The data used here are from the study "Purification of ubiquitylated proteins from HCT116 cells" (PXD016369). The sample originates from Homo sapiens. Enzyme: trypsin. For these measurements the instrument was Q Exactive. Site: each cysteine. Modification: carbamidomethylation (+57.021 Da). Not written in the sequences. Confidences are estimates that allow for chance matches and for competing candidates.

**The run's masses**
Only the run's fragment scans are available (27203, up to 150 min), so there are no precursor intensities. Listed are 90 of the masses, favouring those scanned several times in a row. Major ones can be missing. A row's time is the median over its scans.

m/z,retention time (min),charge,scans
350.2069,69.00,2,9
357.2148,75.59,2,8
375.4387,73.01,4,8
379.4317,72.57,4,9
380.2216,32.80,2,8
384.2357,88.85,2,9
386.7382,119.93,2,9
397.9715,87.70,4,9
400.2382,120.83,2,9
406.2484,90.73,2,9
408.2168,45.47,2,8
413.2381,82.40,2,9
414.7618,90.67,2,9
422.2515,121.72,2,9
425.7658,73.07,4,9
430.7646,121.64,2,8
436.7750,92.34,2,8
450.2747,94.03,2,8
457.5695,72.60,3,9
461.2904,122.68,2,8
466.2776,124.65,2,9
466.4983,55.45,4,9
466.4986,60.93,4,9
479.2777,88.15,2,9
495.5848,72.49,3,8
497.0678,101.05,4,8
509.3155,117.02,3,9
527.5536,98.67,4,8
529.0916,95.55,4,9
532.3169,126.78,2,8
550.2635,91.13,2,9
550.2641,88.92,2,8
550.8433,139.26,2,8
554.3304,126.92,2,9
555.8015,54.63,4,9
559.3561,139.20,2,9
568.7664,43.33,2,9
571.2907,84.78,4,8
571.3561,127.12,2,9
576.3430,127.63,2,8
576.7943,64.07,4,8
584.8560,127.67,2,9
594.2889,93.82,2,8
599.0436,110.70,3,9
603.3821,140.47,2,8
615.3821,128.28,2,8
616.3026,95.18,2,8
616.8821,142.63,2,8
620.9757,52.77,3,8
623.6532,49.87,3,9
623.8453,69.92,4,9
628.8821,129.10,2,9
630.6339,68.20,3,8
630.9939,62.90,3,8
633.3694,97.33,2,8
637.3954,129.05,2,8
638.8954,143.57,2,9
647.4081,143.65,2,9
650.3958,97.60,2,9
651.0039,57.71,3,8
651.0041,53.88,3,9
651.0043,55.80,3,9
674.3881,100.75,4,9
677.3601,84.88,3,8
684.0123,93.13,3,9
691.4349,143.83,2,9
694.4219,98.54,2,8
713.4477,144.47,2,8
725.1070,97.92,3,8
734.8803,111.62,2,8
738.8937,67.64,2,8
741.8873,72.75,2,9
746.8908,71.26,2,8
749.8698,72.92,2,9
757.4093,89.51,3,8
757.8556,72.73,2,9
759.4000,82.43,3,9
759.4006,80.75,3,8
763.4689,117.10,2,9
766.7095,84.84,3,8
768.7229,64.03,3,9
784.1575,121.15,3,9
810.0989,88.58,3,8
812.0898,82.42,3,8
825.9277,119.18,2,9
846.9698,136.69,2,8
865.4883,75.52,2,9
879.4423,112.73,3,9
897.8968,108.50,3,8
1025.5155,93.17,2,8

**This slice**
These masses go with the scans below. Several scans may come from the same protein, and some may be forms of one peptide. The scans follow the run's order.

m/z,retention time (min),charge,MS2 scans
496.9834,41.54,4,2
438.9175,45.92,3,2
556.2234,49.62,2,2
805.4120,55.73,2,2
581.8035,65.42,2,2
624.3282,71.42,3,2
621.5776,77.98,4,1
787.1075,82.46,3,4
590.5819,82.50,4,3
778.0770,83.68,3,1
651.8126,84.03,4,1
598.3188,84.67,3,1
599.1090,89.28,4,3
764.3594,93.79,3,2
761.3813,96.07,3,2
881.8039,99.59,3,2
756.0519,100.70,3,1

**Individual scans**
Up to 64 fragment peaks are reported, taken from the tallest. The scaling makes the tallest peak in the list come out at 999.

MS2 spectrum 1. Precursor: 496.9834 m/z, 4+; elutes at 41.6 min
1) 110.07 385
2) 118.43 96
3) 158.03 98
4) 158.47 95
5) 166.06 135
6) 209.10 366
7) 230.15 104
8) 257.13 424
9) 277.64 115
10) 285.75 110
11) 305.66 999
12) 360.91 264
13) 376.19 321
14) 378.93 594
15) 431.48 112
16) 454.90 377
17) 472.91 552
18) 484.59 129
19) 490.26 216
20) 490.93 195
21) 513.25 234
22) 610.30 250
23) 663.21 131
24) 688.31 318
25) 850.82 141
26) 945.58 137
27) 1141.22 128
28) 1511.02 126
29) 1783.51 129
Sequence: AHHK(+114.04)FSETHADPHNSR
Conf.: 90%
From: Stearoyl-CoA desaturase (SCD, O00767)
Interpreted peaks: 305.66 y5++; 257.13 y4++; 110.07 imm(H); 209.10 b2+; 376.19 y3+; 688.31 b11++; 610.30 y5+; 513.25 y4+

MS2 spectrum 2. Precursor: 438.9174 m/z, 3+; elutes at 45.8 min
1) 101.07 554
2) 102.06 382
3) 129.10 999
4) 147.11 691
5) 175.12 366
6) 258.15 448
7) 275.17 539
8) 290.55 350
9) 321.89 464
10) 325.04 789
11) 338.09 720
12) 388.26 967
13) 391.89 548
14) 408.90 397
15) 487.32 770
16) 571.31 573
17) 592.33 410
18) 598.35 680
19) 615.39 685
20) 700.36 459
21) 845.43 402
Sequence: KK(+114.04)EAEQVLQK
Conf.: 65%
Competing matches: K(+114.04)KEAEQVLQK (confidence 35%)
The doubt is over which residue is modified.
From: Non-structural maintenance of chromosomes element 1 homolog (NSMCE1, Q8WV22)
Interpreted peaks (top candidate): 129.10 y1-H2O+; 388.26 y3+; 487.32 y4+; 147.11 y1+; 615.39 y5+; 598.35 y5-NH3+; 571.31 b4+; 101.07 imm(Q); 275.17 y2+; 700.36 b5+; 258.15 y2-NH3+; 102.06 imm(E)

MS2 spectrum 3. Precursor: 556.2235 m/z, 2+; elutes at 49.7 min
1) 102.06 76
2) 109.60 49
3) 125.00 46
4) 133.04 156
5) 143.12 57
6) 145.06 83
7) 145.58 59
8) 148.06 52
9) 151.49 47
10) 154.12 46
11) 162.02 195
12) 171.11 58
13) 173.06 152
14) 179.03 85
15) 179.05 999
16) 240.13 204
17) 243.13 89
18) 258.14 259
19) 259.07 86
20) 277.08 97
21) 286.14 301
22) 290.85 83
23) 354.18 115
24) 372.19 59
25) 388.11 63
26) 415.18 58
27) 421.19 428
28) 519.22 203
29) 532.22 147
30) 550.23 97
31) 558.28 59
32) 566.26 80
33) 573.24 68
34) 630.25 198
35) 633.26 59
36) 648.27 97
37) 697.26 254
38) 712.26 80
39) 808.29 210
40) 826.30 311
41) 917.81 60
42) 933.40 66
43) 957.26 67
Sequence: DGLEM(+15.99)EK(+114.04)C
Conf.: 99%
From: Translationally-controlled tumor protein (TPT1, P13693)
Interpreted peaks: 179.05 y1+; 421.19 y2+; 826.30 y5+; 286.14 b3+; 258.14 a3+; 697.26 y4+; 808.29 y5-H2O+; 519.22 int M(+15.99)EK(+114.04); 133.04 imm(C(cam)); 173.06 b2+; 532.22 y3-H2O+; 354.18 int EK(+114.04)-H2O; 648.27 int EM(+15.99)EK(+114.04); 550.23 y3+; 277.08 int EM(+15.99); 243.13 int LE; 259.07 int EM(+15.99)-H2O; 145.06 a2+; 102.06 imm(E); 933.40 b7+; 372.19 int EK(+114.04); 171.11 int GL; 415.18 b4+; 143.12 int GL-CO

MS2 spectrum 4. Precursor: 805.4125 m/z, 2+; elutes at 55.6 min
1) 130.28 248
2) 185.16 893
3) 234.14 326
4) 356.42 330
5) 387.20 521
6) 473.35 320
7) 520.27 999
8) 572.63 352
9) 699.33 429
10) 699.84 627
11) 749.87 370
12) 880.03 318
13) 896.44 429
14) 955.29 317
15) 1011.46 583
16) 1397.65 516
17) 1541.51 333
Sequence: IVSGK(+114.04)DYNVTANSK
Conf.: 90%
From: L-lactate dehydrogenase A chain (LDHA, P00338)
Interpreted peaks: 520.27 y5+; 185.16 a2+; 1011.46 y9+; 387.20 int SGK(+114.04); 1397.65 y12+; 699.33 y12++; 896.44 y8+; 234.14 y2+

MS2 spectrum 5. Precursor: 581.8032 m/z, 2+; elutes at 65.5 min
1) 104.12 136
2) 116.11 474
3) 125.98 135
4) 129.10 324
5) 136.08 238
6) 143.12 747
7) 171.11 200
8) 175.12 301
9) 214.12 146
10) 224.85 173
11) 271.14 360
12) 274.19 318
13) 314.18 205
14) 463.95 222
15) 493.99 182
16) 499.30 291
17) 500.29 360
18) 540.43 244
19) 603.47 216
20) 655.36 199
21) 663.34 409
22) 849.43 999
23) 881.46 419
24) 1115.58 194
Sequence: AK(+114.04)WYPEVR
Conf.: 99%
From: Ras-related C3 botulinum toxin substrate 1 (RAC1, P63000) (or a close relative)
Interpreted peaks: 849.43 y6+; 663.34 y5+; 500.29 y4+; 274.19 y2+; 175.12 y1+; 136.08 imm(Y); 314.18 b2+

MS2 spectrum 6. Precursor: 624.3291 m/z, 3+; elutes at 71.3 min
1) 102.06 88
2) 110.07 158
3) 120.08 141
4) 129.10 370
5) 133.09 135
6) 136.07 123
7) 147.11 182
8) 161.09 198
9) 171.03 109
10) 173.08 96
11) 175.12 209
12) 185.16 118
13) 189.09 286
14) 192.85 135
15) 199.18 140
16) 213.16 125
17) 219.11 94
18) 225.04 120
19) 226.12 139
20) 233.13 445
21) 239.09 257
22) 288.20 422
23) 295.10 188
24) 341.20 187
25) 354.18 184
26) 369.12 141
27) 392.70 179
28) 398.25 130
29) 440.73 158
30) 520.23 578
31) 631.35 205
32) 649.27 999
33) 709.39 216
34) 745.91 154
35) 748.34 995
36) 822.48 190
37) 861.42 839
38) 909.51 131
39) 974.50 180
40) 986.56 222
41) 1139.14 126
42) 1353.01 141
Sequence: TSPQQK(+114.04)LIIVEGCQR
Conf.: 99%
From: Sodium/potassium-transporting ATPase subunit alpha-1 (ATP1A1, P05023) (or a close relative)
Interpreted peaks: 649.27 y5+; 748.34 y6+; 861.42 y7+; 520.23 y4+; 189.09 b2+; 709.39 int PQQK(+114.04)L; 175.12 y1+; 161.09 a2+; 822.48 int PQQK(+114.04)LI; 354.18 int PQQ; 974.50 y8+; 392.70 b6++; 440.73 b7-NH3++; 226.12 int PQ; 213.16 int IV; 185.16 int IV-CO; 102.06 imm(E)

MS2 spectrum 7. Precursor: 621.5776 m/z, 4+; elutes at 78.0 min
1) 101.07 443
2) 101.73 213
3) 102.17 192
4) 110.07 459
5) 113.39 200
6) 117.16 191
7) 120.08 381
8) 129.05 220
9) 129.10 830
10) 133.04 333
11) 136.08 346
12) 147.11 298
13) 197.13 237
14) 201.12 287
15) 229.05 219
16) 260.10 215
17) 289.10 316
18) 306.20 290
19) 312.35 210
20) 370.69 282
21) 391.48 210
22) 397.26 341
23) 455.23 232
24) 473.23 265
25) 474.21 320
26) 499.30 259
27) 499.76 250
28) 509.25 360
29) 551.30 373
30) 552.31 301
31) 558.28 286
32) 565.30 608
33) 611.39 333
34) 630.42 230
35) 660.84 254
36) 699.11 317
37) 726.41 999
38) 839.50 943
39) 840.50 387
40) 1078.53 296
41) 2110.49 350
Sequence: K(+114.04)DETKTQAIVCQQLDLTHLK
Conf.: 55%
Competing matches: KDETK(+114.04)TQAIVCQQLDLTHLK (confidence 30%)
The doubt is over which residue is modified.
From: ATP-binding cassette sub-family E member 1 (ABCE1, P61221)
Interpreted peaks (top candidate): 726.41 y6+; 839.50 y7+; 129.10 y1-H2O+; 565.30 b9++; 110.07 imm(H); 101.07 imm(Q); 397.26 y3+; 133.04 imm(C(cam)); 611.39 y5+; 147.11 y1+; 306.20 y5++; 473.23 b7++; 499.76 b8-H2O++

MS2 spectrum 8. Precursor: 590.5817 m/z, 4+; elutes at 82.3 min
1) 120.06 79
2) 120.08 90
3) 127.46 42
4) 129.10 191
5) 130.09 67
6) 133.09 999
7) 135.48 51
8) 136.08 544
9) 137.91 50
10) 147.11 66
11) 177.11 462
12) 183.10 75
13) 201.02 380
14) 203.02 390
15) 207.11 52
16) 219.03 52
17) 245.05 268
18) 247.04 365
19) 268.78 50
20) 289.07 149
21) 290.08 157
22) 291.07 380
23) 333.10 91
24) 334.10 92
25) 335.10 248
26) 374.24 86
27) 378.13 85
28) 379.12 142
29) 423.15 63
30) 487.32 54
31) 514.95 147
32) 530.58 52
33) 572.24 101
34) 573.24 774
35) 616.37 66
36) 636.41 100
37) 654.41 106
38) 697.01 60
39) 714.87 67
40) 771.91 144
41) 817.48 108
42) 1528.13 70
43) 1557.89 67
Sequence: KLTPITYPQGLAM(+15.99)AK(+114.04)EIGAVK
Conf.: 90%
From: Ras-related C3 botulinum toxin substrate 1 (RAC1, P63000)
Interpreted peaks: 136.08 imm(Y); 129.10 y1-H2O+; 514.95 y14+++; 771.91 y14++; 817.48 b7+; 654.41 b6+; 636.41 b6-H2O+; 374.24 y4+; 130.09 y1-NH3+; 714.87 y13-NH3++; 147.11 y1+; 616.37 y6+; 487.32 y5+

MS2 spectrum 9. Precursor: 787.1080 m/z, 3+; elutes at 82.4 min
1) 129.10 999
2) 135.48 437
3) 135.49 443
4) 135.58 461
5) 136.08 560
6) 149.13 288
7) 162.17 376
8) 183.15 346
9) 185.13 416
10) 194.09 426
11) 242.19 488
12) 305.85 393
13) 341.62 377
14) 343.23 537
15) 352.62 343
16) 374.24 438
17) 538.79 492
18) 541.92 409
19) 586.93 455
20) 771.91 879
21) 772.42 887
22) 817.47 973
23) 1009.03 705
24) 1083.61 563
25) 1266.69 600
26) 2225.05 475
Same neutral mass as scan 8, at another charge and at about the same time. The peaks in common include scan 8's b7+, y4+ and y14++.
Sequence: KLTPITYPQGLAM(+15.99)AK(+114.04)EIGAVK
Conf.: 85%
Competing matches: something else (confidence 15%)
From: Ras-related C3 botulinum toxin substrate 1 (RAC1, P63000)
Interpreted peaks: 129.10 y1-H2O+; 817.47 b7+; 771.91 y14++; 1009.03 y18++; 1266.69 b12-NH3+; 1083.61 y10-CH4SO+; 136.08 imm(Y); 343.23 b3+; 538.79 y9++; 242.19 b2+; 374.24 y4+; 185.13 int LA

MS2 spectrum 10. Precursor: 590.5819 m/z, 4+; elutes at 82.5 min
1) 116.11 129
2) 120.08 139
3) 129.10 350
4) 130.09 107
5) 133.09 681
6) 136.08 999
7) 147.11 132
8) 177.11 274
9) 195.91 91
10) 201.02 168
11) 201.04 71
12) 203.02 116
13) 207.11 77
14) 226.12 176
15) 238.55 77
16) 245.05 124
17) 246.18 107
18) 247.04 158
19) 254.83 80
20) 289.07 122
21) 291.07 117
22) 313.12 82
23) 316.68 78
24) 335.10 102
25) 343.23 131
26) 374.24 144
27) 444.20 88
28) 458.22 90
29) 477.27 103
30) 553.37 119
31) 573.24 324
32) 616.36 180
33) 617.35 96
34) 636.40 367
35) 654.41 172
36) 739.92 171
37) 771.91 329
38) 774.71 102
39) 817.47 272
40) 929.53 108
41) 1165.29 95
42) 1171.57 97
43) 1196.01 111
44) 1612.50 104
Same precursor as scan 8 and at about the same time. The peaks in common include scan 8's b6+, b7+, y1+, y4+, y6+ and y14++.
Sequence: KLTPITYPQGLAM(+15.99)AK(+114.04)EIGAVK
Conf.: 90%
From: Ras-related C3 botulinum toxin substrate 1 (RAC1, P63000)
Interpreted peaks: 136.08 imm(Y); 636.40 b6-H2O+; 129.10 y1-H2O+; 771.91 y14++; 817.47 b7+; 616.36 y6+; 226.12 int PQ; 654.41 b6+; 739.92 y14-CH4SO++; 374.24 y4+; 147.11 y1+; 343.23 b3+; 553.37 b5+; 929.53 y8+; 130.09 y1-NH3+; 246.18 y2+

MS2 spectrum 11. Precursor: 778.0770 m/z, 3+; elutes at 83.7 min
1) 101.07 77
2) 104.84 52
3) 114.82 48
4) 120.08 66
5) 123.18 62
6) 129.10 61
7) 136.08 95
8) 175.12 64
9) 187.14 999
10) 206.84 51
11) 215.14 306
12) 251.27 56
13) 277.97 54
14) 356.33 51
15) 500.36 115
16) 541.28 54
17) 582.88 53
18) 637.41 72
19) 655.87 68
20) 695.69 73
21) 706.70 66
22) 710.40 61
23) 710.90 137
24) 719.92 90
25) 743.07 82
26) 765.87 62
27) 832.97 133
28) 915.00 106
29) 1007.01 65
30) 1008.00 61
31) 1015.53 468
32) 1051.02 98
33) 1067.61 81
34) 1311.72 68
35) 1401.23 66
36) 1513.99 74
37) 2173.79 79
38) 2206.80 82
Sequence: none found

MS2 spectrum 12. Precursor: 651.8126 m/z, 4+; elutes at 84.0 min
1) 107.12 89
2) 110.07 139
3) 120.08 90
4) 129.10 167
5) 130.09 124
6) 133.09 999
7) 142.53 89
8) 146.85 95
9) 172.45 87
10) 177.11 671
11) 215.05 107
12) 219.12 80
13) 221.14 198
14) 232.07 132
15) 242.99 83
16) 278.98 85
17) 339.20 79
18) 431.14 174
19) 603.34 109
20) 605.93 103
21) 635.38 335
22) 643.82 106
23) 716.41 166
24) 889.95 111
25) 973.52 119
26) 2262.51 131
Sequence: ACVVHGSDLK(+114.04)DM(+15.99)TSEQLDDILK
Conf.: 60%
Competing matches: something else (confidence 40%)
From: Sodium/potassium-transporting ATPase subunit alpha-1 (ATP1A1, P05023), if the peptide is right
Interpreted peaks: 129.10 y1-H2O+; 716.41 y6+; 110.07 imm(H); 232.07 b2+; 130.09 y1-NH3+; 973.52 y8+; 889.95 y14++; 603.34 y5+

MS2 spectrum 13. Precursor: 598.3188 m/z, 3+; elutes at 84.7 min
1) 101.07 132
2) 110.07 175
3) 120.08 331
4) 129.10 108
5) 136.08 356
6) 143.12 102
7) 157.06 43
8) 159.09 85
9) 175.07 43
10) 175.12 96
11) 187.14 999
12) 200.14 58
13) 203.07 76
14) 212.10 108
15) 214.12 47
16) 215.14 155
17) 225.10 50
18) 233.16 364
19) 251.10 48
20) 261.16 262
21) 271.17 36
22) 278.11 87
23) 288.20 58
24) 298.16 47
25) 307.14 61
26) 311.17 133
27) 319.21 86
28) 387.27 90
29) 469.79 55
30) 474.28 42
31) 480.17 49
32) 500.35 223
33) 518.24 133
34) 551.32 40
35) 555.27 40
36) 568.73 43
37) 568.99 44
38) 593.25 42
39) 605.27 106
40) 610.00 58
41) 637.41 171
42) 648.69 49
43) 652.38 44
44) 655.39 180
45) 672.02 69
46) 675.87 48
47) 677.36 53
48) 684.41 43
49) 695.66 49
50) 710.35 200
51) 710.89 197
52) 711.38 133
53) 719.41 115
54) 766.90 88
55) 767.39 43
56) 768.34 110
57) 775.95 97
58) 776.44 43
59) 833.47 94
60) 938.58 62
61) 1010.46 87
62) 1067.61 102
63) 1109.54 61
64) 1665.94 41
Sequence: FIIPNVVK(+114.04)YSPNCK
Conf.: 99%
From: L-lactate dehydrogenase A chain (LDHA, P00338)
Interpreted peaks: 233.16 a2+; 136.08 imm(Y); 120.08 imm(F); 261.16 b2+; 710.35 y11++; 311.17 int PNV; 518.24 y4+; 768.34 y6+; 129.10 y1-H2O+; 605.27 y5+; 766.90 y12++; 307.14 y2+; 1109.54 y8+; 652.38 int PNVVK(+114.04); 684.41 b6+; 555.27 y8++

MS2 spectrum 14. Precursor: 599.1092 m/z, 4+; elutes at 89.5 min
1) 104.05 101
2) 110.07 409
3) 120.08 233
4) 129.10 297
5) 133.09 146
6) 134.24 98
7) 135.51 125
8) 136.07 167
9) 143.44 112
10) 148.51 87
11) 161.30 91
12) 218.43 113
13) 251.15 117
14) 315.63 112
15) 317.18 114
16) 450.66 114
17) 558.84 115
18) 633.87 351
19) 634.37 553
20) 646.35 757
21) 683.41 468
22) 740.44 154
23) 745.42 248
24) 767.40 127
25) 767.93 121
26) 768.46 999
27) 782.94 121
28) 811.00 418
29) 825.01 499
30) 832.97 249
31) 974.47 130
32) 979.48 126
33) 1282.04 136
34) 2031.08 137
Sequence: LHRLPIPRPGEVLGLVGTNGIGK
Conf.: 90%
From: ATP-binding cassette sub-family E member 1 (ABCE1, P61221)
Interpreted peaks: 768.46 b14++; 646.35 y7+; 825.01 b15++; 683.41 b12++; 110.07 imm(H); 633.87 b11++; 129.10 y1-H2O+; 745.42 y8+; 251.15 b2+

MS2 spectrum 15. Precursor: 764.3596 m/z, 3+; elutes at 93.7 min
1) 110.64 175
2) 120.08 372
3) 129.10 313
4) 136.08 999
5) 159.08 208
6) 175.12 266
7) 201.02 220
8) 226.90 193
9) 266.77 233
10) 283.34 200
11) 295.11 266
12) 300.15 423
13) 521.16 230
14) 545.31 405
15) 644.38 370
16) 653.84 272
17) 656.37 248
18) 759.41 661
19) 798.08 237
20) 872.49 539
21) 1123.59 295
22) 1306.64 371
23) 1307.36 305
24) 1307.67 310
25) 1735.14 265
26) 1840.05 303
Sequence: ADIFM(+15.99)FDEPSSYLDVK(+114.04)QR
Conf.: 90%
From: ATP-binding cassette sub-family E member 1 (ABCE1, P61221)
Interpreted peaks: 136.08 imm(Y); 759.41 y5+; 872.49 y6+; 300.15 b3+; 545.31 y3+; 120.08 imm(F); 644.38 y4+; 653.84 y10++; 175.12 y1+; 295.11 int FM(+15.99); 159.08 a2+

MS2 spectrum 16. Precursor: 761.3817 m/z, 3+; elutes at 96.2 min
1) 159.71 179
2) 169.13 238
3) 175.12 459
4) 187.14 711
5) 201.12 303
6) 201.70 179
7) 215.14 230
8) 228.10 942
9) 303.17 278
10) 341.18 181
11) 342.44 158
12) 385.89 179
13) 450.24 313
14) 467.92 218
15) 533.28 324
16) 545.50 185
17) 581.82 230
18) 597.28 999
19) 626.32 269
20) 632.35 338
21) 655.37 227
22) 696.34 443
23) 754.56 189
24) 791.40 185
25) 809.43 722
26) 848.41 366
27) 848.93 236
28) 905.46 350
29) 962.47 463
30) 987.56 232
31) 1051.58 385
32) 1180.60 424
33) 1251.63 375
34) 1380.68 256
Sequence: GSTLDLSDLEAEK(+114.04)LVM(+15.99)FQR
Conf.: 99%
From: Stearoyl-CoA desaturase (SCD, O00767)
Interpreted peaks: 597.28 y4+; 228.10 b3-H2O+; 809.43 y6+; 187.14 int TL-CO; 962.47 y15++; 175.12 y1+; 696.34 y5+; 1180.60 y8+; 1051.58 y7+; 1251.63 y9+; 848.41 y13++; 632.35 y5-CH4SO+; 533.28 y4-CH4SO+; 450.24 y3+; 201.12 int LS; 303.17 y2+; 626.32 y9++; 1380.68 y10+; 987.56 y7-CH4SO+; 581.82 y8-H2O++; 215.14 int TL; 341.18 b4-H2O+

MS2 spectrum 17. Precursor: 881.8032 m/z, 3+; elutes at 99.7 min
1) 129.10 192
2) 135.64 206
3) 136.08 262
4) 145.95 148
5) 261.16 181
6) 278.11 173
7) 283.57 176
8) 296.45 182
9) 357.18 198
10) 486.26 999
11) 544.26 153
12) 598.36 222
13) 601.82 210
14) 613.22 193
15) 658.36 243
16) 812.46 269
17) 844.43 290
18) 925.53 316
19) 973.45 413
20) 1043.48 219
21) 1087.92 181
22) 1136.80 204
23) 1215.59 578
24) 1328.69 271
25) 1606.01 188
Sequence: (+42.01)-ATLKDQLIYNLLK(+114.04)EEQTPQNK
Conf.: 90%
From: L-lactate dehydrogenase A chain (LDHA, P00338)
Interpreted peaks: 486.26 y4+; 1215.59 y9+; 973.45 y8+; 925.53 b8+; 1328.69 y10+; 812.46 b7+; 136.08 imm(Y); 658.36 b11++; 598.36 int LLK(+114.04)E; 601.82 b10++; 357.18 int DQL; 129.10 y1-H2O+; 261.16 y2+; 278.11 int YN

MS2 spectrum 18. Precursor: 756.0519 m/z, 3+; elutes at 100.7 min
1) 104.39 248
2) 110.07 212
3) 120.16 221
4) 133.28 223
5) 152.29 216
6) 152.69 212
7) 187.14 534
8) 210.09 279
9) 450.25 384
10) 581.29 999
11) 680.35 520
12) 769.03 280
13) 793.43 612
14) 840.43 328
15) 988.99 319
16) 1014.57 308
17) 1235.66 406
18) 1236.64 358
Compared with scan 16, the neutral mass is about 15.99 Da lighter. Shared peaks include scan 16's y3+. Shifted by that mass, divided by the ion's charge: scan 16's y4+ to 581.29, y5+ to 680.35, y6+ to 793.43, y9+ to 1235.66, y13++ to 840.43.
Sequence: GSTLDLSDLEAEK(+114.04)LVMFQR
Conf.: 90%
From: Stearoyl-CoA desaturase (SCD, O00767)
Interpreted peaks: 581.29 y4+; 793.43 y6+; 680.35 y5+; 1235.66 y9+; 450.25 y3+; 840.43 y13++

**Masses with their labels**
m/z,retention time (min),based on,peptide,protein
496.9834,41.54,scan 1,AHHK(+114.04)FSETHADPHNSR,SCD
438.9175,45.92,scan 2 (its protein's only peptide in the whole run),KK(+114.04)EAEQVLQK (site uncertain),NSMCE1 (rests on one peptide)
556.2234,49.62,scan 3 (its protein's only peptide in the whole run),DGLEM(+15.99)EK(+114.04)C,TPT1 (rests on one peptide)
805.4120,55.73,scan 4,IVSGK(+114.04)DYNVTANSK,LDHA
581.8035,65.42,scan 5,AK(+114.04)WYPEVR,RAC1 (or a close relative)
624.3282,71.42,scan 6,TSPQQK(+114.04)LIIVEGCQR,ATP1A1 (or a close relative)
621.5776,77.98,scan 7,K(+114.04)DETKTQAIVCQQLDLTHLK (site uncertain),ABCE1
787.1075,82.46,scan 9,KLTPITYPQGLAM(+15.99)AK(+114.04)EIGAVK,RAC1
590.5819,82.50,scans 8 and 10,KLTPITYPQGLAM(+15.99)AK(+114.04)EIGAVK,RAC1
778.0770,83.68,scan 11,unlabelled,-
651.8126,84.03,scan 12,ACVVHGSDLK(+114.04)DM(+15.99)TSEQLDDILK (uncertain),"ATP1A1, if the peptide is right"
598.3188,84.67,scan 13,FIIPNVVK(+114.04)YSPNCK,LDHA
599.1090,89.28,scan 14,LHRLPIPRPGEVLGLVGTNGIGK,ABCE1
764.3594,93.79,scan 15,ADIFM(+15.99)FDEPSSYLDVK(+114.04)QR,ABCE1
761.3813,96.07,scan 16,GSTLDLSDLEAEK(+114.04)LVM(+15.99)FQR,SCD
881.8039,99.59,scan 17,(+42.01)-ATLKDQLIYNLLK(+114.04)EEQTPQNK,LDHA
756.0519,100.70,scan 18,GSTLDLSDLEAEK(+114.04)LVMFQR,SCD

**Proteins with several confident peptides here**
- Scans 1, 16 and 18: 2 peptides of Stearoyl-CoA desaturase (SCD, O00767). These scans cover residues 159-174 and 197-215 of its 359 residues.
- Scans 4, 13 and 17: 3 peptides of L-lactate dehydrogenase A chain (LDHA, P00338). These scans cover residues 2-22, 77-90 and 119-132 of its 332 residues.
- Scans 5, 8, 9 and 10: 2 peptides of Ras-related C3 botulinum toxin substrate 1 (RAC1, P63000). These scans cover residues 95-102 and 133-153 of its 192 residues. 1 of the peptides could also come from a close relative.
- Scans 7, 14 and 15: 3 peptides of ATP-binding cassette sub-family E member 1 (ABCE1, P61221). These scans cover residues 94-116, 191-210 and 235-252 of its 599 residues.